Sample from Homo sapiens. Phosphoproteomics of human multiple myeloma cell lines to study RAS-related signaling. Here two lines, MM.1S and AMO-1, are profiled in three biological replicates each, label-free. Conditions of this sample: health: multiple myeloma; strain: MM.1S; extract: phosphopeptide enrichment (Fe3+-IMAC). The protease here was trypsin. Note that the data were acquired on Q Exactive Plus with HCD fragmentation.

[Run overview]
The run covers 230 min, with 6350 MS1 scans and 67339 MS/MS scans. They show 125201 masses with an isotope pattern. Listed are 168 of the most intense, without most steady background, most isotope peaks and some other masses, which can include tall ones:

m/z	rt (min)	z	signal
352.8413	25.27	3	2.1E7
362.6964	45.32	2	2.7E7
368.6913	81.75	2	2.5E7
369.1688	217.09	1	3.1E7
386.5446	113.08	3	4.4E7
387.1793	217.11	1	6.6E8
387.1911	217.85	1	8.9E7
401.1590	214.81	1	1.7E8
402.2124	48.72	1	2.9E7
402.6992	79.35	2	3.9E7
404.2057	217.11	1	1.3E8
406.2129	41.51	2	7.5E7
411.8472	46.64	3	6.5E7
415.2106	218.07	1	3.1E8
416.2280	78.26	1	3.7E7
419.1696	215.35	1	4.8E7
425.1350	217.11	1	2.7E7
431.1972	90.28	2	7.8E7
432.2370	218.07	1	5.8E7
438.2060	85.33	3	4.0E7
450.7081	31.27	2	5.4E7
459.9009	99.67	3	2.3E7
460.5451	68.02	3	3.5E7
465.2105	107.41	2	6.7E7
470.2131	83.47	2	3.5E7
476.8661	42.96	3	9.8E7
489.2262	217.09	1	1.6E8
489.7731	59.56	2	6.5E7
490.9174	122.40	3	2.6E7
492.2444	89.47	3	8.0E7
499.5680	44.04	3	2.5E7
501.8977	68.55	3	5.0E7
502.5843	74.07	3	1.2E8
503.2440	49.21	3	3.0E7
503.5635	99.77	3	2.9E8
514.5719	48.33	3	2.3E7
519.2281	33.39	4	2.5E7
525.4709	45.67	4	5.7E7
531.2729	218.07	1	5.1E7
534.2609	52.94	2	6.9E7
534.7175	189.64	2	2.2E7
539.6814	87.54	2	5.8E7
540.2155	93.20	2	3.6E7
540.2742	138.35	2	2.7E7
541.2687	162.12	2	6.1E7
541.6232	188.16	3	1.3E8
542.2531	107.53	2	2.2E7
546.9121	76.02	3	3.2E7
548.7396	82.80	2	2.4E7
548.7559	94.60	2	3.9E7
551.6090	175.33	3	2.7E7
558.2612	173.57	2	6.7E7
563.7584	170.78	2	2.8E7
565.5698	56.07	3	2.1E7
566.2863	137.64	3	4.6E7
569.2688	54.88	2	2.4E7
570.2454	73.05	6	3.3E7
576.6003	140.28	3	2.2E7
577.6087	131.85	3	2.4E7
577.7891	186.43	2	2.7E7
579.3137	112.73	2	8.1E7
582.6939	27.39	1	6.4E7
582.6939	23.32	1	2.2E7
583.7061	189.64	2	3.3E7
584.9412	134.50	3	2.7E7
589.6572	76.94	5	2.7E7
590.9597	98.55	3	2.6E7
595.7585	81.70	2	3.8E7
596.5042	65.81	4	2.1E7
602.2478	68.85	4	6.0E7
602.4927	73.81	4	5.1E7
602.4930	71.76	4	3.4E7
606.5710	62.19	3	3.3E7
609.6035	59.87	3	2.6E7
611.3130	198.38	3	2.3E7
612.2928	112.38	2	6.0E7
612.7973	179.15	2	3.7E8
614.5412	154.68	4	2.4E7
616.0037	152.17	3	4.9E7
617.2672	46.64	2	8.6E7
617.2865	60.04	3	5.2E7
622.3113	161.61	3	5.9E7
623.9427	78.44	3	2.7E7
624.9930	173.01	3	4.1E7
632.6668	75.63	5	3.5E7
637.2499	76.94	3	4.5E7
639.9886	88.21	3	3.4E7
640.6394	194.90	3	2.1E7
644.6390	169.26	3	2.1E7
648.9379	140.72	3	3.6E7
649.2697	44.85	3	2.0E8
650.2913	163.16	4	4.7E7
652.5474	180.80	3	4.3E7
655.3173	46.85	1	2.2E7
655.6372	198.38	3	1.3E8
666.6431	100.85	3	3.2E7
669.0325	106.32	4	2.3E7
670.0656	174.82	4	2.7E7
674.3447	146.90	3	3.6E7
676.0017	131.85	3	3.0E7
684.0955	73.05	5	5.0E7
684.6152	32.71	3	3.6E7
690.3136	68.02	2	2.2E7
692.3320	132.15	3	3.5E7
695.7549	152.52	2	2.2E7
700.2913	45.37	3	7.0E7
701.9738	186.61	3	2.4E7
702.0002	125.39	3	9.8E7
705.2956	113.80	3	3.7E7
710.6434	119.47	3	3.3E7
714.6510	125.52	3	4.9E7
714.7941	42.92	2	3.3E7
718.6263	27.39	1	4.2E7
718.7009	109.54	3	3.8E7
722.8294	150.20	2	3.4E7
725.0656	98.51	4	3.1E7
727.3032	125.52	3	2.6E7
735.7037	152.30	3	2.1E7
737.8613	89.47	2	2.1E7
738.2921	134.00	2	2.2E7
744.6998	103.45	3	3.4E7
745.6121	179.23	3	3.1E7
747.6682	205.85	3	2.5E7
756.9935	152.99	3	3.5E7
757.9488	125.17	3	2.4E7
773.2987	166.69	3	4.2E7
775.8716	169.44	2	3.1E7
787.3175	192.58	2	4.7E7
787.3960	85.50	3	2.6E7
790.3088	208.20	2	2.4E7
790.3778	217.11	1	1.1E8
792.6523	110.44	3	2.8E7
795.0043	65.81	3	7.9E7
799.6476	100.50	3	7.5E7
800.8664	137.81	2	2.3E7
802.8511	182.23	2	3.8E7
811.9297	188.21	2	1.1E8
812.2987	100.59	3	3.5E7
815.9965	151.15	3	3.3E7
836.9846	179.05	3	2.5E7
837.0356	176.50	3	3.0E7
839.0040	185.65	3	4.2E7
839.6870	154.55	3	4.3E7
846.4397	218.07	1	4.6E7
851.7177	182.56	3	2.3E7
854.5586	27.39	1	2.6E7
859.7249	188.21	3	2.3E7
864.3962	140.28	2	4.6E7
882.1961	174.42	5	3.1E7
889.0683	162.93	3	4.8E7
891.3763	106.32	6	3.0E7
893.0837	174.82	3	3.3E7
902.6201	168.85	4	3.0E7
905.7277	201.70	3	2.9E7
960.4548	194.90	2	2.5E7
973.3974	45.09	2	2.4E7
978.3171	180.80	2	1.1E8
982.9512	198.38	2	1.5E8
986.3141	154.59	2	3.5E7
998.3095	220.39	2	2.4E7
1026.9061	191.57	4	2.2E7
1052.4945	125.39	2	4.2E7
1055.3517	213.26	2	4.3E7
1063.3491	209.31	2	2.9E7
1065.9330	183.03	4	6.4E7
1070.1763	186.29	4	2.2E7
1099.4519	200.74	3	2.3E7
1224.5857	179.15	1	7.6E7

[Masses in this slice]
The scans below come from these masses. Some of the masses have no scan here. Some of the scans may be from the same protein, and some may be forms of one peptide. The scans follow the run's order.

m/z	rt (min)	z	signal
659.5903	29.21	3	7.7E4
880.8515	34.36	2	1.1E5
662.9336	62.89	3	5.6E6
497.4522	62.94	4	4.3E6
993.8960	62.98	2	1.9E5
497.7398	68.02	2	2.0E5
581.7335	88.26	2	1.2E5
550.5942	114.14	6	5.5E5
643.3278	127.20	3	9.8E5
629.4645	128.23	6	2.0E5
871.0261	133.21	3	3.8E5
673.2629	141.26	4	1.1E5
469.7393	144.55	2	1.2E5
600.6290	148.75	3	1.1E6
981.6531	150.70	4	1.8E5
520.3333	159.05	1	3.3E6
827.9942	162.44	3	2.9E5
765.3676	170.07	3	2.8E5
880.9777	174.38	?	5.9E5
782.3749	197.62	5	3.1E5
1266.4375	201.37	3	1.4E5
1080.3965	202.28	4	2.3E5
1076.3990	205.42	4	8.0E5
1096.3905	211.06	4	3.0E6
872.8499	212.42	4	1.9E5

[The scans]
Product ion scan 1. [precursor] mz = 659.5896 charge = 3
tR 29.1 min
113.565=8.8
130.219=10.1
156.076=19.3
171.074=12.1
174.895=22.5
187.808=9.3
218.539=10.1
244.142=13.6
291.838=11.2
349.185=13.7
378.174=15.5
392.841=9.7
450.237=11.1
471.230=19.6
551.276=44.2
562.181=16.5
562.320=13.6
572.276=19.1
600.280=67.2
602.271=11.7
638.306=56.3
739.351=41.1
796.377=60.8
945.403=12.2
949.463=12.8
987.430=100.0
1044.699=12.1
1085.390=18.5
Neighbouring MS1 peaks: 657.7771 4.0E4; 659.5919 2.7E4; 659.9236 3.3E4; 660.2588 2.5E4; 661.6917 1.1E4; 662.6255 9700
Annotation: 244.14 is b2 | 349.19 is y3 | 450.24 is y4 | 471.23 is b5-H3PO4 | 551.28 is y5 | 600.28 is b6-H3PO4 | 638.31 is y6 | 739.35 is y7 | 796.38 is y8
Candidate sequences:
1) SRTGS[Phospho]ESS[Phospho]QTGTSTTSSR, very weak, 25%
2) SRTGS[Phospho]ES[Phospho]SQTGTSTTSSR, very weak, 15%
3) SRT[Phospho]GSESS[Phospho]QTGTSTTSSR, very weak, 15%
4) SRT[Phospho]GSES[Phospho]SQTGTSTTSSR, very weak, 10%
5) something else, very weak, 35%
The peaks do not settle the modification site.
Protein: Eukaryotic translation initiation factor 4B (EIF4B, P23588), if the peptide is right

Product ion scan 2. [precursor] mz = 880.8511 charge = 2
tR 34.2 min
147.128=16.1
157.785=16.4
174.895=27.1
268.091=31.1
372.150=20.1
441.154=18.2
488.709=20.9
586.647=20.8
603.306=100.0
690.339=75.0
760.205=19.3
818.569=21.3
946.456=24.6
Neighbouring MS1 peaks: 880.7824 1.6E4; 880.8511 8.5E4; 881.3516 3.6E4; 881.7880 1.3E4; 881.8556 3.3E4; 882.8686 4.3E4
Annotation: 372.15 is b4-H3PO4 | 603.31 is y7 | 690.34 is y8 | 946.46 is y10
Candidate sequences:
1) SQSS[Phospho]DTEQQSPTSGGGK, very weak, 30%
2) S[Phospho]QSSDTEQQSPTSGGGK, very weak, 30%
3) SQS[Phospho]SDTEQQSPTSGGGK, very weak, 25%
4) something else, very weak, 15%
The peaks do not settle the modification site.
Protein: Eukaryotic translation initiation factor 4B (EIF4B, P23588)

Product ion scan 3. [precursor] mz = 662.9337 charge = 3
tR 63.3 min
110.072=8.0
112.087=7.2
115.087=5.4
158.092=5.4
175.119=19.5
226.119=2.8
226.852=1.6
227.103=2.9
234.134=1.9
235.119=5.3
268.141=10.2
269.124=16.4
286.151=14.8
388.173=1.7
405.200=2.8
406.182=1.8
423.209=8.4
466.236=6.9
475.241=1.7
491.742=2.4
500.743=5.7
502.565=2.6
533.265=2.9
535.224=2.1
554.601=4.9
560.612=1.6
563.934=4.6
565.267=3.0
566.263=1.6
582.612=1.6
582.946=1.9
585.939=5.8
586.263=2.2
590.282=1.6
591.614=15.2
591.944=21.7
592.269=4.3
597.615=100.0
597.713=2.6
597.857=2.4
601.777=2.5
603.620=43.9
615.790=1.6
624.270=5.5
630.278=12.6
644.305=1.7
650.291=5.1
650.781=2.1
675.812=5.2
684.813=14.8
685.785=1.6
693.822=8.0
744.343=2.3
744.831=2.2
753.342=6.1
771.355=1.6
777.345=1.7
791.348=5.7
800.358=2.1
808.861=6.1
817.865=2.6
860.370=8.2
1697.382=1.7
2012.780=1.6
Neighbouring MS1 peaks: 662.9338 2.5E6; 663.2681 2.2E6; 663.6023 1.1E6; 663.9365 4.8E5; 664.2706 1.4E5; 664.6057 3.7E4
Annotation: 110.07 is imm H | 112.09 is imm R-NH3 | 158.09 is y1-NH3 | 175.12 is y1 | 268.14 is b2-H2O | 269.12 is b2-NH3 | 286.15 is b2 | 405.20 is b3-H2O | 406.18 is b3-NH3 | 423.21 is b3 | 466.24 is b7-H3PO4(2+) | 533.27 is y4 | 601.78 is y9-H3PO4(2+) | 630.28 is precursor-H3PO4(3+) | 644.31 is y5-H2O | 650.78 is y9(2+) | 791.35 is y6 | 860.37 is y7-H3PO4
Candidate sequences:
1) ERHPS[Phospho]WRS[Phospho]EETQER, very strong, 98%
Protein: Eukaryotic translation initiation factor 4B (EIF4B, P23588)

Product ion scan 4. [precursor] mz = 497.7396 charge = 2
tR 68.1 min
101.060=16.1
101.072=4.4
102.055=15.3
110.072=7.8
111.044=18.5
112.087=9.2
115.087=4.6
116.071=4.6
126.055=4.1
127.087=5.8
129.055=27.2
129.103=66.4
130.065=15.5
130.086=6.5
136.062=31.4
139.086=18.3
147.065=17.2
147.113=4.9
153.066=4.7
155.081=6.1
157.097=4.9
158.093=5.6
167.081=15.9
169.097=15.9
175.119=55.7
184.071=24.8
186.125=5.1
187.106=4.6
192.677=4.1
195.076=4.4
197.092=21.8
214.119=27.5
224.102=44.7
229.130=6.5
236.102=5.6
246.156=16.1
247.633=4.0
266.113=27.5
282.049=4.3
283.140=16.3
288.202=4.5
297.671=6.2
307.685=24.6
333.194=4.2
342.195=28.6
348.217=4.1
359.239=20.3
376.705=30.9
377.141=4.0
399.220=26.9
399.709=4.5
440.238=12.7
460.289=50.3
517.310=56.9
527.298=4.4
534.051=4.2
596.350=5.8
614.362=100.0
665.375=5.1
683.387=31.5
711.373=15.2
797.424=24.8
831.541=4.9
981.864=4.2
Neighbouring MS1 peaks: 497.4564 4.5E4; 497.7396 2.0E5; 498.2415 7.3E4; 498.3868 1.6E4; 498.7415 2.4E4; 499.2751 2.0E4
Annotation: 112.09 is imm R-NH3 | 127.09 is PG-CO internal | 155.08 is PG internal | 158.09 is y1-NH3 | 175.12 is y1 | 186.13 is a2 | 197.09 is b2-NH3 | 214.12 is b2 | 229.13 is y2-NH3 | 246.16 is y2 | 282.05 is NS[Phospho] internal | 283.14 is b3-H3PO4 | 307.69 is y6(2+) | 342.20 is y7-H3PO4(2+) | 359.24 is y3 | 399.22 is y8-H3PO4(2+) | 460.29 is y4 | 517.31 is y5 | 596.35 is y6-H2O | 614.36 is y6 | 683.39 is y7-H3PO4 | 797.42 is y8-H3PO4
Candidate sequences:
1) VNS[Phospho]PGTLAR, very strong, 99%
Protein: Smoothelin (SMTN, P53814)

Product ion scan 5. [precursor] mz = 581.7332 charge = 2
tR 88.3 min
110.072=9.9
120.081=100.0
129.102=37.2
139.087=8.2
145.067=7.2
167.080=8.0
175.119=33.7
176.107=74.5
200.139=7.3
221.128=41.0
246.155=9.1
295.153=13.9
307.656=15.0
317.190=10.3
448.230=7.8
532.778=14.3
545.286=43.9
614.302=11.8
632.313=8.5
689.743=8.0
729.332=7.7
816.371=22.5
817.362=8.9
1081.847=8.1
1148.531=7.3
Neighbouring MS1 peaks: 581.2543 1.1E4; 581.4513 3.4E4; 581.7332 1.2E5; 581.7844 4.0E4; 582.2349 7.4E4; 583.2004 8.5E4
Annotation: 120.08 is imm F | 175.12 is y1 | 221.13 is a2 | 246.16 is y2 | 307.66 is y6-H3PO4(2+) | 317.19 is y3 | 448.23 is y4 | 545.29 is y5 | 614.30 is y6-H3PO4 | 729.33 is y7-H3PO4 | 816.37 is y8-H3PO4
Candidate sequences:
1) FTSDS[Phospho]PMAAR, strong, 90%
2) FTS[Phospho]DSPMAAR, very weak, 5%
The peaks do not settle the modification site.
Protein: Smoothelin (SMTN, P53814)

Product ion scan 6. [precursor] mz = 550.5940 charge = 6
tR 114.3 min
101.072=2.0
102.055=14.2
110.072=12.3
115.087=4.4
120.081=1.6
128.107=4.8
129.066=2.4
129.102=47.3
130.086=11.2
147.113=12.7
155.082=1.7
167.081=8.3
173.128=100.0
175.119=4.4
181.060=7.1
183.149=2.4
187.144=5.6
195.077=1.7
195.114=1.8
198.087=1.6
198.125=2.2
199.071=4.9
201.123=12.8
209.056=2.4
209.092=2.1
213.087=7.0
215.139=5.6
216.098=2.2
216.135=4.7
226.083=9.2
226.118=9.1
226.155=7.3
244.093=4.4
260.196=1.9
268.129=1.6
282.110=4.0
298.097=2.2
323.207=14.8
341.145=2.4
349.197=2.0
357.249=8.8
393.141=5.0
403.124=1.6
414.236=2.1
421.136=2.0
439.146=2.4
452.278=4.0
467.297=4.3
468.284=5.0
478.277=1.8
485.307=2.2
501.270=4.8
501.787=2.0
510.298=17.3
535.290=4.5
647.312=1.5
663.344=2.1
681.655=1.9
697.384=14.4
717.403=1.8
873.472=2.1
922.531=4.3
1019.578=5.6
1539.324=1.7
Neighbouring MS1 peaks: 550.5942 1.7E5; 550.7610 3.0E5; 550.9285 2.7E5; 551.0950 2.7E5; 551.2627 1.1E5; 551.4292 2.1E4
Annotation: 101.07 is imm Q | 102.06 is imm E | 110.07 is imm H | 129.10 is y1-H2O | 130.09 is y1-NH3 | 147.11 is y1 | 173.13 is a2 | 187.14 is TL-CO internal | 195.11 is PP internal | 198.13 is QP-CO internal | 201.12 is b2 | 213.09 is PD internal | 215.14 is TL internal | 216.10 is EN-CO internal | 216.14 is SK internal | 226.08 is EN-H2O internal | 226.12 is QP internal | 226.16 is KP internal | 244.09 is EN internal | 260.20 is y2 | 298.10 is C[Carbamidomethyl]H internal | 323.21 is KPP internal | 341.15 is PDQ internal | 349.20 is y6(2+) | 357.25 is y3 | 414.24 is PTSK internal | 467.30 is y4-H2O | 468.28 is y4-NH3 | 478.28 is y13(3+) | 485.31 is y4 | 501.79 is y9-NH3(2+) | 510.30 is y9(2+) | 535.29 is PPKPD internal | 663.34 is PPKPDQ internal | 697.38 is y6 | 922.53 is y8 | 1019.58 is y9
Candidate sequences:
1) SLENETLNKEEDC[Carbamidomethyl]HS[Phospho]PTSKPPKPDQPLK, weak, 60%
2) SLENETLNKEEDC[Carbamidomethyl]HSPTS[Phospho]KPPKPDQPLK, very weak, 15%
3) SLENET[Phospho]LNKEEDC[Carbamidomethyl]HSPTSKPPKPDQPLK, very weak, 10%
4) SLENETLNKEEDC[Carbamidomethyl]HSPT[Phospho]SKPPKPDQPLK, very weak, 5%
The peaks do not settle the modification site.
Protein: Eukaryotic translation initiation factor 4B (EIF4B, P23588)

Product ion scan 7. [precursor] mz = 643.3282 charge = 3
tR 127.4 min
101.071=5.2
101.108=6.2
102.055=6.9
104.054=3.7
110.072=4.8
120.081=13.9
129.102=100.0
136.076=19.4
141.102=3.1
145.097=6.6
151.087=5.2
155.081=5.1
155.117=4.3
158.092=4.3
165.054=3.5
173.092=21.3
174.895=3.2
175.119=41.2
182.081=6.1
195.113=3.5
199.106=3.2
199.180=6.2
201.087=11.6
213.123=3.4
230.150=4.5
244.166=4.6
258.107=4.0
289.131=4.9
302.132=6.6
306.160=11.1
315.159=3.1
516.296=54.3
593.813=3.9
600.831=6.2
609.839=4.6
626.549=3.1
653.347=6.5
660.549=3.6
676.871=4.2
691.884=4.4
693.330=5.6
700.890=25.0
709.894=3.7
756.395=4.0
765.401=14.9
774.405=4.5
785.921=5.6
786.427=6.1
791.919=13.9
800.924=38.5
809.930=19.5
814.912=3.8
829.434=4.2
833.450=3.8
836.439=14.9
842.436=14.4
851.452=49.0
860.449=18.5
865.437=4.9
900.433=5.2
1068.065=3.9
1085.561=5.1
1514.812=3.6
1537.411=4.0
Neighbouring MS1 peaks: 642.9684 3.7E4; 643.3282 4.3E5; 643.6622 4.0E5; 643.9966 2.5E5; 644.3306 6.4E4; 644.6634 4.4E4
Annotation: 101.11 is a1 | 102.06 is imm E | 104.05 is imm M | 158.09 is y1-NH3 | 175.12 is y1 | 213.12 is b2-NH3 | 230.15 is b2 | 289.13 is y2-NH3 | 302.13 is TAE internal | 306.16 is y2 | 516.30 is y4 | 600.83 is y11-H3PO4(2+) | 693.33 is y12(2+) | 700.89 is y13-H3PO4(2+) | 765.40 is y14-H3PO4(2+) | 800.92 is y15-H3PO4(2+) | 851.45 is y16-H3PO4(2+) | 900.43 is y16(2+)
Candidate sequences:
1) KTAEISSTALRSS[Phospho]PIMR, very weak, 30%
2) KTAEIS[Phospho]STALRSSPIMR, very weak, 25%
3) KTAEISS[Phospho]TALRSSPIMR, very weak, 25%
4) KTAEISST[Phospho]ALRSSPIMR, very weak, 15%
The peaks do not settle the modification site.
Protein: Inositol hexakisphosphate and diphosphoinositol-pentakisphosphate kinase 2 (PPIP5K2, O43314)

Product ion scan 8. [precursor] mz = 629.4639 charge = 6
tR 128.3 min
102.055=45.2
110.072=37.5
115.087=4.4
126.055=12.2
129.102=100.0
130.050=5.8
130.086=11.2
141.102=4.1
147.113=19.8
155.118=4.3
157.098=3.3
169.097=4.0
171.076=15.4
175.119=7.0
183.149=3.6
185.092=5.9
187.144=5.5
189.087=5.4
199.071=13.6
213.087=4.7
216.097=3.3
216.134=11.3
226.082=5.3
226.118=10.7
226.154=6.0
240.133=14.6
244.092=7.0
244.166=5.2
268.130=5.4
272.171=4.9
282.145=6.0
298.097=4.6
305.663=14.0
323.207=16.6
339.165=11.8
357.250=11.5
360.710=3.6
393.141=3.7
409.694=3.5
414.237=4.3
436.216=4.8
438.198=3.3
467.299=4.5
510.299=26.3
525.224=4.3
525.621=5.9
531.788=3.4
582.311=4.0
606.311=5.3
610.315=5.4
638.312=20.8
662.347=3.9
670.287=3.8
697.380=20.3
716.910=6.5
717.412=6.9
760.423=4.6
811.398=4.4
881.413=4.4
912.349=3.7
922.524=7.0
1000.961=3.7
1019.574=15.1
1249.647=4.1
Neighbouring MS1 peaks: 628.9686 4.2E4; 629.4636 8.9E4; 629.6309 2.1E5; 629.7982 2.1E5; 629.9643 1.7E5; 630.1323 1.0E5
Annotation: 102.06 is a1 | 110.07 is imm H | 129.10 is y1-H2O | 130.09 is y1-NH3 | 147.11 is y1 | 199.07 is b2-H3PO4 | 323.21 is KPP internal | 357.25 is y3 | 438.20 is PDQP internal | 467.30 is y4-H2O | 510.30 is y9(2+) | 606.31 is y16(3+) | 697.38 is y6 | 716.91 is y13(2+) | 717.41 is y13(2+) M+1 | 760.42 is y14(2+) | 811.40 is y21(3+) | 922.52 is y8 | 1019.57 is y9
Candidate sequences:
1) ES[Phospho]EKSLENETLNKEEDC[Carbamidomethyl]HSPTSKPPKPDQPLK, weak, 40%
2) ESEKS[Phospho]LENETLNKEEDC[Carbamidomethyl]HSPTSKPPKPDQPLK, very weak, 30%
3) ESEKSLENET[Phospho]LNKEEDC[Carbamidomethyl]HSPTSKPPKPDQPLK, very weak, 10%
4) ESEKSLENETLNKEEDC[Carbamidomethyl]HS[Phospho]PTSKPPKPDQPLK, very weak, 5%
The peaks do not settle the modification site.
Protein: Eukaryotic translation initiation factor 4B (EIF4B, P23588)

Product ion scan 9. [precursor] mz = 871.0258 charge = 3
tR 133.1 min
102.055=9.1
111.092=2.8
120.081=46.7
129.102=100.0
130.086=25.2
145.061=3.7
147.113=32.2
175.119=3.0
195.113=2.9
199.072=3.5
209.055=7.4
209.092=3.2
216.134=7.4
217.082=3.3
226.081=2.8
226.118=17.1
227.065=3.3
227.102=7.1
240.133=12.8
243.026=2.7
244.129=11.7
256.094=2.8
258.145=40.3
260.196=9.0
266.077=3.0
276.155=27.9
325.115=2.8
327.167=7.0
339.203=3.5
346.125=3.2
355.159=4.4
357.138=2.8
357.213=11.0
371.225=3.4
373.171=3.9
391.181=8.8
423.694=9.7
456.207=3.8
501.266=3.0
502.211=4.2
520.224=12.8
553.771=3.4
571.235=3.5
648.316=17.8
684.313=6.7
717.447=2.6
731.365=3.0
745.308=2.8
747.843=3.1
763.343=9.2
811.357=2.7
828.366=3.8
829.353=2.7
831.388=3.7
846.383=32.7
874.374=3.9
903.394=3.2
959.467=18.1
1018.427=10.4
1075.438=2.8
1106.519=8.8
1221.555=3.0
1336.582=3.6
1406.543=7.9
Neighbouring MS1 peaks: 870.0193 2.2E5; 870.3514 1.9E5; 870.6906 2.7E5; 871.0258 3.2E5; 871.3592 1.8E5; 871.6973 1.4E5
Annotation: 102.06 is imm E | 120.08 is imm F | 129.10 is y1-H2O | 130.09 is y1-NH3 | 145.06 is GS internal | 147.11 is y1 | 199.07 is TD-H2O internal | 216.13 is a2 | 217.08 is TD internal | 226.12 is b2-H2O | 227.10 is b2-NH3 | 244.13 is b2 | 258.15 is y2-H2O | 276.16 is y2 | 339.20 is b3-H2O | 346.13 is TED internal | 357.21 is b3 | 373.17 is y3-H2O | 391.18 is y3 | 423.69 is b8(2+) | 501.27 is b5 | 502.21 is y4-H2O | 520.22 is y4 | 553.77 is y9-H3PO4(2+) | 648.32 is y5 | 731.37 is b7 | 763.34 is y6 | 828.37 is b8-H2O | 829.35 is b8-NH3 | 846.38 is b8 | 903.39 is b9 | 959.47 is y8-H3PO4 | 1018.43 is b10 | 1075.44 is b11 | 1106.52 is y9-H3PO4 | 1221.56 is y10-H3PO4 | 1336.58 is y11-H3PO4 | 1406.54 is b14
Candidate sequences:
1) KDLGSTEDGDGTDDFLT[Phospho]DKEDEK as its M+1 isotope, very strong, 99%
Protein: Surfeit locus protein 2 (SURF2, Q15527)

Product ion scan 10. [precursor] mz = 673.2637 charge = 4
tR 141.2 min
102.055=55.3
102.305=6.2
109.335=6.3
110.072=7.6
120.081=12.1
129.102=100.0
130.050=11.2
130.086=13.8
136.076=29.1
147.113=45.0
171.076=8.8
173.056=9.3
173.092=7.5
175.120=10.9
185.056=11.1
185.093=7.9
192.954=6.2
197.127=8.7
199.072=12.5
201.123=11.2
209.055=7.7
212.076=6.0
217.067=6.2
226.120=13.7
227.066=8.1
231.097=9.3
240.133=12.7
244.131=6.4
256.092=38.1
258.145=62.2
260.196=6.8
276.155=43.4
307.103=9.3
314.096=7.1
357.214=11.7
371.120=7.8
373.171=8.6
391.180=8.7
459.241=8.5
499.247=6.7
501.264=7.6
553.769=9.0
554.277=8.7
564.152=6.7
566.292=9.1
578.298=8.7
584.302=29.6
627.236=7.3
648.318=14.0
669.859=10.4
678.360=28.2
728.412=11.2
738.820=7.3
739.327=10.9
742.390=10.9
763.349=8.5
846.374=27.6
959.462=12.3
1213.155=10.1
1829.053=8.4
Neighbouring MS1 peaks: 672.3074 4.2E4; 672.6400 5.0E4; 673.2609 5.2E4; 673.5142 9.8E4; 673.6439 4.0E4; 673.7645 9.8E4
Annotation: 102.06 is imm E | 120.08 is imm F | 129.10 is y1-H2O | 130.09 is y1-NH3 | 147.11 is y1 | 226.12 is b2-H2O | 244.13 is b2 | 258.15 is y2-H2O | 276.16 is y2 | 357.21 is b3 | 373.17 is y3-H2O | 391.18 is y3 | 501.26 is b5 | 553.77 is y9-H3PO4(2+) | 584.30 is b6-H3PO4 | 627.24 is y16(3+) | 648.32 is y5 | 763.35 is y6 | 846.37 is y7-H3PO4 | 959.46 is y8-H3PO4
Candidate sequences:
1) KDLGST[Phospho]EDGDGTDDFLT[Phospho]DKEDEK, moderate, 65%
2) KDLGS[Phospho]TEDGDGTDDFLT[Phospho]DKEDEK, very weak, 15%
3) KDLGSTEDGDGT[Phospho]DDFLT[Phospho]DKEDEK, very weak, 15%
The peaks do not settle the modification site.
Protein: Surfeit locus protein 2 (SURF2, Q15527)

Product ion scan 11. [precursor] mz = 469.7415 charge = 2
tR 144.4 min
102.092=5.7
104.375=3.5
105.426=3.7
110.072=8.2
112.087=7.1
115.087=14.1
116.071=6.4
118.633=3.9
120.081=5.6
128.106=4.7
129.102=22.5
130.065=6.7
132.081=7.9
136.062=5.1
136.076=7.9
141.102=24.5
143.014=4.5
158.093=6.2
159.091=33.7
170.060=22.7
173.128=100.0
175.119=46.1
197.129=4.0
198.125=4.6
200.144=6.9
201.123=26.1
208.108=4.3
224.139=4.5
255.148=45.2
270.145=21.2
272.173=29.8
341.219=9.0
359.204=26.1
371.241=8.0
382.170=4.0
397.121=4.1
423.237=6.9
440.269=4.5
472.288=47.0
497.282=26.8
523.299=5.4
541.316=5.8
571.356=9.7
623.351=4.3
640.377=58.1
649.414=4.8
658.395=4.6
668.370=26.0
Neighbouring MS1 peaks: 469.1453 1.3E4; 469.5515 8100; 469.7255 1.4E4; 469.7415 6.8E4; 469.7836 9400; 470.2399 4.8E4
Annotation: 112.09 is imm R-NH3 | 158.09 is y1-NH3 | 173.13 is a2 | 175.12 is y1 | 201.12 is b2 | 255.15 is y2-NH3 | 270.15 is b3-H3PO4 | 272.17 is y2 | 359.20 is y3 | 472.29 is y4 | 571.36 is y5 | 640.38 is y6-H3PO4
Candidate sequences:
1) SLS[Phospho]VLSPR, very strong, 98%
Protein: Smoothelin (SMTN, P53814)

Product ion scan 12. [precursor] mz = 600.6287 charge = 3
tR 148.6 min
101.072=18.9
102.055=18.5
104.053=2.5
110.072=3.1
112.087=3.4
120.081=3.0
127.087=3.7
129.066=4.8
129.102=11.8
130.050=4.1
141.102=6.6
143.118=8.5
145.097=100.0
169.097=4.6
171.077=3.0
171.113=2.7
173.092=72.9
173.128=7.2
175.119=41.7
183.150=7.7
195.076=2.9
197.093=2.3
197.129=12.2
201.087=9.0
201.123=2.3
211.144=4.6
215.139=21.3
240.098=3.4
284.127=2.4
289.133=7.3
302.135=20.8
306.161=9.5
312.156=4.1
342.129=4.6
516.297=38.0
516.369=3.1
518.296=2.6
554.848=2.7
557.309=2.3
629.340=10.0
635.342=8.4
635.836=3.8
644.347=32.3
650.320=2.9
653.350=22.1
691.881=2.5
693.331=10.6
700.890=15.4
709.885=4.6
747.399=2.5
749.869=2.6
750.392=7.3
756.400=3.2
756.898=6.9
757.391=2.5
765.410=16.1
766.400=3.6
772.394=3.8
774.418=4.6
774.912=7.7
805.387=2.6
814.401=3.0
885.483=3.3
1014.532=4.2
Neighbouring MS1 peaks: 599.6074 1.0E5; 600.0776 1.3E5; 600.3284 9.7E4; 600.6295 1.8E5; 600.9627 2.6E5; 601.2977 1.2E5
Annotation: 102.06 is imm E | 104.05 is imm M | 112.09 is imm R-NH3 | 145.10 is a2 | 173.09 is b2 | 173.13 is IS-CO internal | 175.12 is y1 | 183.15 is PI-CO internal | 201.09 is AE internal | 201.12 is IS internal | 211.14 is PI internal | 284.13 is b3-H2O | 289.13 is y2-NH3 | 302.14 is b3 | 306.16 is y2 | 516.30 is y4 | 557.31 is y10-H3PO4(2+) | 644.35 is y12-H3PO4(2+) | 693.33 is y12(2+) | 700.89 is y13-H3PO4(2+) | 749.87 is y13(2+) | 765.41 is y14-H3PO4(2+) | 805.39 is y14-H2O(2+) | 814.40 is y14(2+)
Candidate sequences:
1) TAEISSTALRSS[Phospho]PIMR, moderate, 70%
2) TAEISSTALRS[Phospho]SPIMR, very weak, 10%
3) something else, very weak, 20%
The peaks do not settle the modification site.
Protein: Inositol hexakisphosphate and diphosphoinositol-pentakisphosphate kinase 2 (PPIP5K2, O43314)

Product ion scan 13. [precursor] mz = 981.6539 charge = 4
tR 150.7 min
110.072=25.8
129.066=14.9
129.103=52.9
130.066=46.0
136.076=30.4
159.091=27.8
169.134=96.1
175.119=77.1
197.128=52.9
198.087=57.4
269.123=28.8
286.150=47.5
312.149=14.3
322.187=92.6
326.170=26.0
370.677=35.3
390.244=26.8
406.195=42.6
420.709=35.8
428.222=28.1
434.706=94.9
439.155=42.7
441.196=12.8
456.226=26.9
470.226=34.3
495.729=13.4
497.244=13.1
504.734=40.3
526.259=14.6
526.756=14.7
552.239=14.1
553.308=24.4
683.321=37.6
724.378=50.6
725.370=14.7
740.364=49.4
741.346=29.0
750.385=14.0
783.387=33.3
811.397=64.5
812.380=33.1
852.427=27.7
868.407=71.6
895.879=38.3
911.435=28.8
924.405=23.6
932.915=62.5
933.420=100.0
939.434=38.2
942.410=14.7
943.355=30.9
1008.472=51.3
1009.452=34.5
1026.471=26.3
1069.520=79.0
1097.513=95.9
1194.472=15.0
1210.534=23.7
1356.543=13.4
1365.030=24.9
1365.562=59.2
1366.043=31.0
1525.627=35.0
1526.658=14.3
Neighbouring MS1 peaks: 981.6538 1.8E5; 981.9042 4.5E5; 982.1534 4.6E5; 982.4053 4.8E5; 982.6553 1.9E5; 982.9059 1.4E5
Annotation: 129.07 is GA internal | 136.08 is imm Y | 159.09 is imm W | 169.13 is PV-CO internal | 175.12 is y1 | 197.13 is PV internal | 269.12 is b2-NH3 | 286.15 is b2 | 326.17 is PVE internal | 370.68 is b7(2+) | 390.24 is y3 | 406.20 is b8(2+) | 434.71 is b9(2+) | 441.20 is PVED internal | 470.23 is b10(2+) | 497.24 is b5 | 504.73 is b11-H2O(2+) | 553.31 is y4 | 683.32 is b6 | 724.38 is y6 | 783.39 is a8 | 811.40 is b8 | 852.43 is y7 | 868.41 is b9 | 939.43 is b10 | 1008.47 is b11-H2O | 1009.45 is b11-NH3 | 1026.47 is b11 | 1069.52 is a12 | 1097.51 is b12 | 1210.53 is y10 | 1365.56 is b27-H3PO4(2+) | 1525.63 is y13
Candidate sequences:
1) REPGGWGAGASAPVEDDS[Phospho]DAETYGEENDEQGNYSKR, weak, 50%
2) REPGGWGAGASAPVEDDSDAET[Phospho]YGEENDEQGNYSKR, very weak, 30%
3) REPGGWGAGASAPVEDDSDAETY[Phospho]GEENDEQGNYSKR, very weak, 10%
The peaks do not settle the modification site.
Protein: Cell death regulator Aven (AVEN, Q9NQS1)

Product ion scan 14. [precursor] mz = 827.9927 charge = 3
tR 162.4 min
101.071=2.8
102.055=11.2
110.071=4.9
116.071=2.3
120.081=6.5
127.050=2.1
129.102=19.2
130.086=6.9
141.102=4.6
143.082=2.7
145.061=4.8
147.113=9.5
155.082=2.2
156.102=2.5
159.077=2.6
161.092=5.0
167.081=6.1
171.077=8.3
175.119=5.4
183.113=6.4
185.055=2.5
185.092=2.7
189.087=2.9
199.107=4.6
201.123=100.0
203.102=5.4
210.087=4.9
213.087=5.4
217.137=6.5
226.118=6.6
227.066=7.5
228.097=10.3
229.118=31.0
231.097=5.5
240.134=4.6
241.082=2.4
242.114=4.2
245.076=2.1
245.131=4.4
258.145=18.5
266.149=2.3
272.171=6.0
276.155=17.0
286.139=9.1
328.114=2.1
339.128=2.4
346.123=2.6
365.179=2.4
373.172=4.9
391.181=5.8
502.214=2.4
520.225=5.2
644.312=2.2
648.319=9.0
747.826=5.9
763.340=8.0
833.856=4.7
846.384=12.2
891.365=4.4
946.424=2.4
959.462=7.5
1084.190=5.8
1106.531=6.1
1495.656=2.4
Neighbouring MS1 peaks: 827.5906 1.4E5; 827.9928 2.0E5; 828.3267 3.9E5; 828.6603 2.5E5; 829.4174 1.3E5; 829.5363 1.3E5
Annotation: 102.06 is imm E | 120.08 is imm F | 127.05 is GS-H2O internal | 129.10 is y1-H2O | 130.09 is y1-NH3 | 145.06 is GS internal | 147.11 is y1 | 159.08 is GT internal | 161.09 is ST-CO internal | 171.08 is ST-H2O internal | 189.09 is ST internal | 201.12 is a2 | 203.10 is TE-CO internal | 213.09 is TE-H2O internal | 227.07 is ED-H2O internal | 229.12 is b2 | 231.10 is TE internal | 245.08 is ED internal | 258.15 is a3 | 276.16 is y2 | 286.14 is b3 | 328.11 is TED-H2O internal | 346.12 is TED internal | 373.17 is b4 | 391.18 is y3 | 502.21 is y4-H2O | 520.23 is y4 | 648.32 is y5 | 747.83 is y13-H3PO4(2+) | 763.34 is y6 | 833.86 is y15-H3PO4(2+) | 846.38 is y7-H3PO4 | 891.37 is y16-H3PO4(2+) | 959.46 is y8-H3PO4 | 1106.53 is y9-H3PO4
Candidate sequences:
1) DLGSTEDGDGTDDFLT[Phospho]DKEDEK, very strong, 98%
Protein: Surfeit locus protein 2 (SURF2, Q15527)

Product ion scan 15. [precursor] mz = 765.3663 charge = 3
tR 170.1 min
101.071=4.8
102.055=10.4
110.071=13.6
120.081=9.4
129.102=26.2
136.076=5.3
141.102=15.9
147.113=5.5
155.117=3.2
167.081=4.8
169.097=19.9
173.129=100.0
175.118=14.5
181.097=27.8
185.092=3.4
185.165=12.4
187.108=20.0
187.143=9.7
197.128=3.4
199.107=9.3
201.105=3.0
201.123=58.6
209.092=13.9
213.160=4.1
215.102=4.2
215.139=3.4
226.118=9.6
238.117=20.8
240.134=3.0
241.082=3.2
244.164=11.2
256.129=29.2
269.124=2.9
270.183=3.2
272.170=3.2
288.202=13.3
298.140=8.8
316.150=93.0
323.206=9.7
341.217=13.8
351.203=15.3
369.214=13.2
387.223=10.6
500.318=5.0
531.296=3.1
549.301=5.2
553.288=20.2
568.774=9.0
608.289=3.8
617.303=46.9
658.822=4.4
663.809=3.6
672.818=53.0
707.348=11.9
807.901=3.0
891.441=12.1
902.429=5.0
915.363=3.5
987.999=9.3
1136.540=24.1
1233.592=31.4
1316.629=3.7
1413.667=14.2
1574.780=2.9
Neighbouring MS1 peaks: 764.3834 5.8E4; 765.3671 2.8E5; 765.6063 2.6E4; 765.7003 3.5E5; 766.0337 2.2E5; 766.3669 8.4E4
Annotation: 101.07 is imm Q | 102.06 is imm E | 110.07 is imm H | 141.10 is PA-CO internal | 169.10 is PA internal | 173.13 is a2 | 175.12 is y1 | 187.11 is VD-CO internal | 197.13 is VP internal | 201.12 is b2 | 215.10 is VD internal | 238.12 is PAS-H2O internal | 256.13 is PAS internal | 288.20 is y2 | 298.14 is b3-H2O | 316.15 is b3 | 369.21 is PASL internal | 568.77 is y9(2+) | 617.30 is y10(2+) | 658.82 is y11-H3PO4(2+) | 707.35 is y12-H3PO4(2+) | 891.44 is y16-H3PO4(2+) | 902.43 is y7 | 1136.54 is y9 | 1233.59 is y10 | 1316.63 is y11-H3PO4
Candidate sequences:
1) TVDVPASLPT[Phospho]PPHNNQEELR, very strong, 99%
Protein: Histone-lysine N-methyltransferase 2C (KMT2C, Q8NEZ4)

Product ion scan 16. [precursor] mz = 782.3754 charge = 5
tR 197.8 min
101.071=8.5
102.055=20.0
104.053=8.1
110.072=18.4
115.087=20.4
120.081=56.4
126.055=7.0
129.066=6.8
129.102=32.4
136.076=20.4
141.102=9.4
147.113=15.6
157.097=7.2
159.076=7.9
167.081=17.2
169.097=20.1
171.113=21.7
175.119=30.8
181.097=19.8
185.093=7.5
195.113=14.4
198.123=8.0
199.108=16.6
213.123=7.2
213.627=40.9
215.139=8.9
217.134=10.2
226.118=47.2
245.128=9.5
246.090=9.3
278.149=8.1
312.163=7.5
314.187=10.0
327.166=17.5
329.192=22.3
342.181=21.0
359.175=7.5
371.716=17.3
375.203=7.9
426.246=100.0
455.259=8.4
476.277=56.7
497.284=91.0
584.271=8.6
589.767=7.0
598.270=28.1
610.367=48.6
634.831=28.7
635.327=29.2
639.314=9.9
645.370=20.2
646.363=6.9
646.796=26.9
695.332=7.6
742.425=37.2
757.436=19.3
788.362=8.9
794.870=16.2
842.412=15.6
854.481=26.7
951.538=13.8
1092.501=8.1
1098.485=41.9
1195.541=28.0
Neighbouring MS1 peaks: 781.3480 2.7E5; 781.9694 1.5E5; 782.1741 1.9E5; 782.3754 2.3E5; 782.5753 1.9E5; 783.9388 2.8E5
Annotation: 110.07 is imm H | 120.08 is imm F | 141.10 is PA-CO internal | 157.10 is PS-CO internal | 167.08 is PS-H2O internal | 169.10 is PA internal | 171.11 is PT-CO internal | 175.12 is y1 | 181.10 is PT-H2O internal | 185.09 is PS internal | 195.11 is PP internal | 199.11 is PT internal | 213.63 is y4(2+) | 215.14 is TL internal | 217.13 is PF-CO internal | 245.13 is PF internal | 312.16 is y3-NH3 | 329.19 is y3 | 342.18 is PPF internal | 426.25 is y4 | 476.28 is y9(2+) | 497.28 is y5 | 598.27 is b12-H3PO4(2+) | 610.37 is y6 | 646.80 is b13-H3PO4(2+) | 695.33 is b14-H3PO4(2+) | 757.44 is y7 | 788.36 is b7 | 854.48 is y8 | 951.54 is y9 | 1098.49 is b11-H3PO4 | 1195.54 is b12-H3PO4
Candidate sequences:
1) SDNSDIRPSGS[Phospho]PPPPTLPAS[Phospho]PSNHVSSLPPFIAPPGR as its M+2 isotope, very weak, 25%
2) SDNSDIRPSGS[Phospho]PPPPTLPASPSNHVS[Phospho]SLPPFIAPPGR as its M+2 isotope, very weak, 20%
3) SDNSDIRPSGS[Phospho]PPPPTLPASPSNHVSS[Phospho]LPPFIAPPGR as its M+2 isotope, very weak, 15%
4) SDNSDIRPSGS[Phospho]PPPPTLPASPS[Phospho]NHVSSLPPFIAPPGR as its M+2 isotope, very weak, 5%
5) something else, very weak, 35%
The peaks do not settle the modification site.
Protein: Histone-lysine N-methyltransferase 2C (KMT2C, Q8NEZ4), if the peptide is right

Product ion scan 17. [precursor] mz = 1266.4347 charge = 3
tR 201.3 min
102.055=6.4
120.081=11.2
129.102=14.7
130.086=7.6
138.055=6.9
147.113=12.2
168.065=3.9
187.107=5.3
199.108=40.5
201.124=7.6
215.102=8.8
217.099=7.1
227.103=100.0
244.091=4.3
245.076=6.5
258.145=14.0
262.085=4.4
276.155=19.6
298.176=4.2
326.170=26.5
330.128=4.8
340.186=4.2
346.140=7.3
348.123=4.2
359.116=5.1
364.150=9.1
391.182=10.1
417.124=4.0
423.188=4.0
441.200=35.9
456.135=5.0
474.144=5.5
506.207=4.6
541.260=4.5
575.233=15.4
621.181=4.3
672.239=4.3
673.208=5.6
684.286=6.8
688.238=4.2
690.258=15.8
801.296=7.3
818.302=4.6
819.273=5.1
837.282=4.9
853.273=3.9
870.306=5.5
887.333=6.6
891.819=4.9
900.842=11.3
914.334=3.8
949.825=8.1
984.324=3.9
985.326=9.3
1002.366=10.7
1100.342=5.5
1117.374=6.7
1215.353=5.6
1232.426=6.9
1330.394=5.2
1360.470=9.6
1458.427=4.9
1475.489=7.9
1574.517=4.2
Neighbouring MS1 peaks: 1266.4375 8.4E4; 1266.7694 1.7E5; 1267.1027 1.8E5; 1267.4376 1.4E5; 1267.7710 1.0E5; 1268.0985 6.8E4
Annotation: 102.06 is imm E | 120.08 is imm F | 129.10 is y1-H2O | 130.09 is y1-NH3 | 147.11 is y1 | 217.10 is b2-H2O | 244.09 is DGA internal | 258.15 is y2-H2O | 276.16 is y2 | 326.17 is DLP internal | 330.13 is DVD internal | 340.19 is LPE internal | 346.14 is b3-H2O | 348.12 is SEM internal | 359.12 is GGDE internal | 364.15 is b3 | 391.18 is y3 | 417.12 is GDED internal | 441.20 is PEVD internal | 506.21 is y4 | 575.23 is y5-H3PO4 | 673.21 is y5 | 690.26 is y6-H3PO4 | 870.31 is b7 | 949.83 is y17-H3PO4(2+) | 984.32 is b8-NH3 | 1100.34 is y9-H3PO4 | 1330.39 is y11-H3PO4
Candidate sequences:
1) FSEMM[Oxidation]NNMGGDEDVDLPEVDGADDDS[Phospho]QDS[Phospho]DDEK, weak, 55%
2) FSEM[Oxidation]MNNMGGDEDVDLPEVDGADDDS[Phospho]QDS[Phospho]DDEK, very weak, 30%
3) FSEMMNNM[Oxidation]GGDEDVDLPEVDGADDDS[Phospho]QDS[Phospho]DDEK, very weak, 5%
The peaks do not settle the modification site.
Protein: Prostaglandin E synthase 3 (PTGES3, Q15185)

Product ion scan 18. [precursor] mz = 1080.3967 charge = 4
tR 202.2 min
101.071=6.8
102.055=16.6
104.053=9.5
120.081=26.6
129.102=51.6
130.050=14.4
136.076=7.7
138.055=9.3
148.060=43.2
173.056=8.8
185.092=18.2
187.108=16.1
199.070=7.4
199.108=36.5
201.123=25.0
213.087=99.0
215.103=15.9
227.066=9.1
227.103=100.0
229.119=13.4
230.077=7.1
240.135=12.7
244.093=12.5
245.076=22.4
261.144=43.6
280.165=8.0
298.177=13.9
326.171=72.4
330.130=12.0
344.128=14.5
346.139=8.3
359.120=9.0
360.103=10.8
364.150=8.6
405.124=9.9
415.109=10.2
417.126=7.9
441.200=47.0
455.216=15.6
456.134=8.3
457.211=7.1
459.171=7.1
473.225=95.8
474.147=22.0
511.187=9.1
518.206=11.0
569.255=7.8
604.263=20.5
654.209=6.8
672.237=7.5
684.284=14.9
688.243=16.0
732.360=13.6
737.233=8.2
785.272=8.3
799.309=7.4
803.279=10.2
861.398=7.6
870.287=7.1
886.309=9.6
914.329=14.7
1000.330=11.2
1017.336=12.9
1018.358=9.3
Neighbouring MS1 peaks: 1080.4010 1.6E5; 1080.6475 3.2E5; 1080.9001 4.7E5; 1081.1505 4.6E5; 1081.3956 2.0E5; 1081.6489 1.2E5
Annotation: 101.07 is imm Q | 102.06 is imm E | 104.05 is imm M | 120.08 is imm F | 130.05 is y1-H2O | 148.06 is y1 | 230.08 is GGD internal | 244.09 is DGA internal | 261.14 is y2 | 326.17 is DLP internal | 330.13 is DVD internal | 344.13 is MPD internal | 346.14 is b3-H2O | 359.12 is GGDE internal | 360.10 is DED internal | 364.15 is b3 | 417.13 is GDED internal | 441.20 is PEVD internal | 455.22 is y4-H2O | 457.21 is MPDL internal | 459.17 is DEDV internal | 473.23 is y4 | 511.19 is b4 | 569.26 is PEVDGA internal | 604.26 is y5 | 732.36 is y6 | 861.40 is y7 | 886.31 is b7 | 1000.33 is b8-NH3 | 1017.34 is b8
Candidate sequences:
1) FSEM[Oxidation]M[Oxidation]NNMGGDEDVDLPEVDGADDDSQDS[Phospho]DDEKMPDLE, weak, 60%
2) FSEM[Oxidation]M[Oxidation]NNMGGDEDVDLPEVDGADDDS[Phospho]QDSDDEKMPDLE, very weak, 25%
3) FSEM[Oxidation]MNNM[Oxidation]GGDEDVDLPEVDGADDDS[Phospho]QDSDDEKMPDLE, very weak, 5%
The peaks do not settle the modification site.
Protein: Prostaglandin E synthase 3 (PTGES3, Q15185)

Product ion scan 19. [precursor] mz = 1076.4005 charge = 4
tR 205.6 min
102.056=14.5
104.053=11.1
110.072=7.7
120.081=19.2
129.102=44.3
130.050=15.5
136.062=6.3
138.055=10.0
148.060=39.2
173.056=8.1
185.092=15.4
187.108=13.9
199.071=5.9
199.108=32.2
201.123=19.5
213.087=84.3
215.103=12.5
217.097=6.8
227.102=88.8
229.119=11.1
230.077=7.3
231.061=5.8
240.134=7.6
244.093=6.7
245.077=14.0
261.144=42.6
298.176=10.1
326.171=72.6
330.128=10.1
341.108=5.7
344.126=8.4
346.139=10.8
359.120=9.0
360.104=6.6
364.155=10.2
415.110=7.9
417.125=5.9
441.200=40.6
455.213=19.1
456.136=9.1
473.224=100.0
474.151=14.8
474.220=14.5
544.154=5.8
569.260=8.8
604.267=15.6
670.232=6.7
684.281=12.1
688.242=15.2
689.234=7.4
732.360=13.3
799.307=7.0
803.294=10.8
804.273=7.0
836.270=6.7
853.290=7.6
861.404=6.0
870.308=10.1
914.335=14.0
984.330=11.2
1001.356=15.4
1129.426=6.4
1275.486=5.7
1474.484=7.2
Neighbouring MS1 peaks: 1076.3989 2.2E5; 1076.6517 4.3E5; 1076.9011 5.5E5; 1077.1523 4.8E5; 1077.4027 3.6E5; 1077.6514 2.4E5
Annotation: 102.06 is imm E | 104.05 is imm M | 120.08 is imm F | 130.05 is y1-H2O | 148.06 is y1 | 217.10 is b2-H2O | 230.08 is GGD internal | 244.09 is DGA internal | 261.14 is y2 | 326.17 is DLP internal | 330.13 is DVD internal | 344.13 is MPD internal | 346.14 is b3-H2O | 359.12 is GGDE internal | 360.10 is DED internal | 364.16 is b3 | 417.13 is GDED internal | 441.20 is PEVD internal | 455.21 is y4-H2O | 473.22 is y4 | 569.26 is PEVDGA internal | 604.27 is y5 | 732.36 is y6 | 853.29 is b7-NH3 | 861.40 is y7 | 870.31 is b7 | 984.33 is b8-NH3 | 1001.36 is b8 | 1275.49 is y11-H3PO4 | 1474.48 is b13
Candidate sequences:
1) FSEM[Oxidation]MNNMGGDEDVDLPEVDGADDDSQDS[Phospho]DDEKMPDLE, weak, 60%
2) FSEMM[Oxidation]NNMGGDEDVDLPEVDGADDDS[Phospho]QDSDDEKMPDLE, very weak, 20%
3) FSEM[Oxidation]MNNMGGDEDVDLPEVDGADDDS[Phospho]QDSDDEKMPDLE, very weak, 10%
The peaks do not settle the modification site.
Protein: Prostaglandin E synthase 3 (PTGES3, Q15185)

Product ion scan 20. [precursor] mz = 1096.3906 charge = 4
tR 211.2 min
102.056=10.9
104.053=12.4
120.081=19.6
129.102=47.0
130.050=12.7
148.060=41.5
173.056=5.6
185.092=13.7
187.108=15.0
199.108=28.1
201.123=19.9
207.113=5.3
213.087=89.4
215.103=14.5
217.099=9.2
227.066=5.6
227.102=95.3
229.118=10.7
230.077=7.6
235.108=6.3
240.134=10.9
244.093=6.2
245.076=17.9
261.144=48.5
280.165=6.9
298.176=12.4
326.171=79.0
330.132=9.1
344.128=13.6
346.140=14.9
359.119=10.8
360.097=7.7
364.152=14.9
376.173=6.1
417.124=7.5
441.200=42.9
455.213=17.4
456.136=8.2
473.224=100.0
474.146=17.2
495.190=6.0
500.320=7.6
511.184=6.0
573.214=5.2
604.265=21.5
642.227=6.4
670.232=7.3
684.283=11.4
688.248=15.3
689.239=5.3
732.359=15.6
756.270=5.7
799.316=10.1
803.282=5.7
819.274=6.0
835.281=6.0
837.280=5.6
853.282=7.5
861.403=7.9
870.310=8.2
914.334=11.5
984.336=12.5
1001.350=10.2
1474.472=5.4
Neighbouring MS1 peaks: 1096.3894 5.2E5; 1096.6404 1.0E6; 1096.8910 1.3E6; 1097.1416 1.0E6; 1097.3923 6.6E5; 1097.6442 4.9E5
Annotation: 102.06 is imm E | 104.05 is imm M | 120.08 is imm F | 130.05 is y1-H2O | 148.06 is y1 | 207.11 is a2 | 217.10 is b2-H2O | 230.08 is GGD internal | 235.11 is b2 | 244.09 is DGA internal | 261.14 is y2 | 326.17 is DLP internal | 330.13 is DVD internal | 344.13 is MPD internal | 346.14 is b3-H2O | 359.12 is GGDE internal | 364.15 is b3 | 376.17 is y3 | 417.12 is GDED internal | 441.20 is PEVD internal | 455.21 is y4-H2O | 473.22 is y4 | 495.19 is b4 | 604.27 is y5 | 642.23 is b5 | 732.36 is y6 | 756.27 is b6 | 853.28 is b7-NH3 | 861.40 is y7 | 870.31 is b7 | 1001.35 is b8
Candidate sequences:
1) FSEMM[Oxidation]NNMGGDEDVDLPEVDGADDDS[Phospho]QDS[Phospho]DDEKMPDLE, weak, 60%
2) FSEM[Oxidation]MNNMGGDEDVDLPEVDGADDDS[Phospho]QDS[Phospho]DDEKMPDLE, very weak, 30%
The peaks do not settle the modification site.
Protein: Prostaglandin E synthase 3 (PTGES3, Q15185)

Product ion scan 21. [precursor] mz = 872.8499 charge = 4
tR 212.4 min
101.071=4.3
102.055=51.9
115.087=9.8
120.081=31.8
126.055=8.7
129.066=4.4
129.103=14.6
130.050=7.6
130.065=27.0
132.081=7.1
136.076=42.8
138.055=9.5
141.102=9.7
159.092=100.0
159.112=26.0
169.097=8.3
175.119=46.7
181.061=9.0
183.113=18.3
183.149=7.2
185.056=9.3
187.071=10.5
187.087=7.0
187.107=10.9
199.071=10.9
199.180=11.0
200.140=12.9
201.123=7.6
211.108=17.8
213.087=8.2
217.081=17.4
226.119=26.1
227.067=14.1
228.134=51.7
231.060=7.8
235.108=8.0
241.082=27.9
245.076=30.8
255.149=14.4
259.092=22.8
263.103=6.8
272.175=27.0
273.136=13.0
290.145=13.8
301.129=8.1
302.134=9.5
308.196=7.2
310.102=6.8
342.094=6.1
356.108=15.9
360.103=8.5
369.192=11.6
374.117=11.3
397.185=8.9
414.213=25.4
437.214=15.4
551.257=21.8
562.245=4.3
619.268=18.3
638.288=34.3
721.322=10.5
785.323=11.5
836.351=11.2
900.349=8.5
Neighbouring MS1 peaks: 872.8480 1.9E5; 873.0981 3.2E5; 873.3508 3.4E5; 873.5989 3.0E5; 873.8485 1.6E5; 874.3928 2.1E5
Annotation: 102.06 is imm E | 120.08 is imm F | 159.09 is imm W | 175.12 is y1 | 200.14 is a2 | 211.11 is b2-NH3 | 228.13 is b2 | 290.15 is y2 | 302.13 is SVD internal | 342.09 is EDD-H2O internal | 360.10 is EDD internal | 397.19 is b3-NH3 | 414.21 is b3 | 437.21 is y3 | 551.26 is y4 | 638.29 is y5 | 721.32 is y6-CH4SO | 785.32 is y6 | 836.35 is y7-CH4SO | 900.35 is y7
Candidate sequences:
1) LNWLSVDFNNWKDWEDDS[Phospho]DEDM[Oxidation]SNFDR, weak, 50%
2) LNWLS[Phospho]VDFNNWKDWEDDSDEDM[Oxidation]SNFDR, weak, 40%
The peaks do not settle the modification site.
Protein: Prostaglandin E synthase 3 (PTGES3, Q15185)

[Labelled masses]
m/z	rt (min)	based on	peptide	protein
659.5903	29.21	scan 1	SRTGS[Phospho]ESS[Phospho]QTGTSTTSSR (only a guess)	EIF4B, if the peptide is right
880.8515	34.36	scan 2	SQSS[Phospho]DTEQQSPTSGGGK (site uncertain)	EIF4B
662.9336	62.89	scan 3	ERHPS[Phospho]WRS[Phospho]EETQER	EIF4B
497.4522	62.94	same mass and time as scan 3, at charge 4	ERHPS[Phospho]WRS[Phospho]EETQER	EIF4B
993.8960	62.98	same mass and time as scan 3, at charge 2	ERHPS[Phospho]WRS[Phospho]EETQER	EIF4B
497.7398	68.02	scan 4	VNS[Phospho]PGTLAR	SMTN
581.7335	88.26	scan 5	FTSDS[Phospho]PMAAR (site uncertain)	SMTN
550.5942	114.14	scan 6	SLENETLNKEEDC[Carbamidomethyl]HS[Phospho]PTSKPPKPDQPLK (site uncertain)	EIF4B
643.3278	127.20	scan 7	KTAEISSTALRSS[Phospho]PIMR (site uncertain)	PPIP5K2
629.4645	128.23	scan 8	ES[Phospho]EKSLENETLNKEEDC[Carbamidomethyl]HSPTSKPPKPDQPLK (site uncertain)	EIF4B
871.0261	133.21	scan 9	KDLGSTEDGDGTDDFLT[Phospho]DKEDEK as its M+1 isotope	SURF2
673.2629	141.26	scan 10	KDLGST[Phospho]EDGDGTDDFLT[Phospho]DKEDEK (site uncertain)	SURF2
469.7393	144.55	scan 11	SLS[Phospho]VLSPR	SMTN
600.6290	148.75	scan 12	TAEISSTALRSS[Phospho]PIMR (site uncertain)	PPIP5K2
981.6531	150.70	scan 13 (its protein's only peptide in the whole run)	REPGGWGAGASAPVEDDS[Phospho]DAETYGEENDEQGNYSKR (site uncertain)	AVEN (rests on one peptide)
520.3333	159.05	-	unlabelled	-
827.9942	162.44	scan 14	DLGSTEDGDGTDDFLT[Phospho]DKEDEK	SURF2
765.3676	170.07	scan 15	TVDVPASLPT[Phospho]PPHNNQEELR	KMT2C
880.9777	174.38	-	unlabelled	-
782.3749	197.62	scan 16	SDNSDIRPSGS[Phospho]PPPPTLPAS[Phospho]PSNHVSSLPPFIAPPGR as its M+2 isotope (only a guess)	KMT2C, if the peptide is right
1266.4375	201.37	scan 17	FSEMM[Oxidation]NNMGGDEDVDLPEVDGADDDS[Phospho]QDS[Phospho]DDEK (site uncertain)	PTGES3
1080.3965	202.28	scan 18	FSEM[Oxidation]M[Oxidation]NNMGGDEDVDLPEVDGADDDSQDS[Phospho]DDEKMPDLE (site uncertain)	PTGES3
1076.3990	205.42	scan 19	FSEM[Oxidation]MNNMGGDEDVDLPEVDGADDDSQDS[Phospho]DDEKMPDLE (site uncertain)	PTGES3
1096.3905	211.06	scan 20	FSEMM[Oxidation]NNMGGDEDVDLPEVDGADDDS[Phospho]QDS[Phospho]DDEKMPDLE (site uncertain)	PTGES3
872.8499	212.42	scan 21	LNWLSVDFNNWKDWEDDS[Phospho]DEDM[Oxidation]SNFDR (site uncertain)	PTGES3

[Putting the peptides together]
- Scans 2, 3, 6 and 8: 4 peptides of Eukaryotic translation initiation factor 4B (EIF4B, P23588). These scans cover residues 402-415, 441-472 and 495-511 of its 611 residues. Scan 1 may belong here too.
- Scans 4, 5 and 11: 3 peptides of Smoothelin (SMTN, P53814). These scans cover residues 299-306, 337-346 and 512-520 of its 917 residues.
- Scans 7 and 12: 2 peptides of Inositol hexakisphosphate and diphosphoinositol-pentakisphosphate kinase 2 (PPIP5K2, O43314). These scans cover residues 1160-1176 of its 1243 residues.
- Scans 9, 10 and 14: 2 peptides of Surfeit locus protein 2 (SURF2, Q15527). These scans cover residues 179-201 of its 256 residues.
- Scans 17, 18, 19, 20 and 21: 3 peptides of Prostaglandin E synthase 3 (PTGES3, Q15185). These scans cover residues 96-160 of its 160 residues.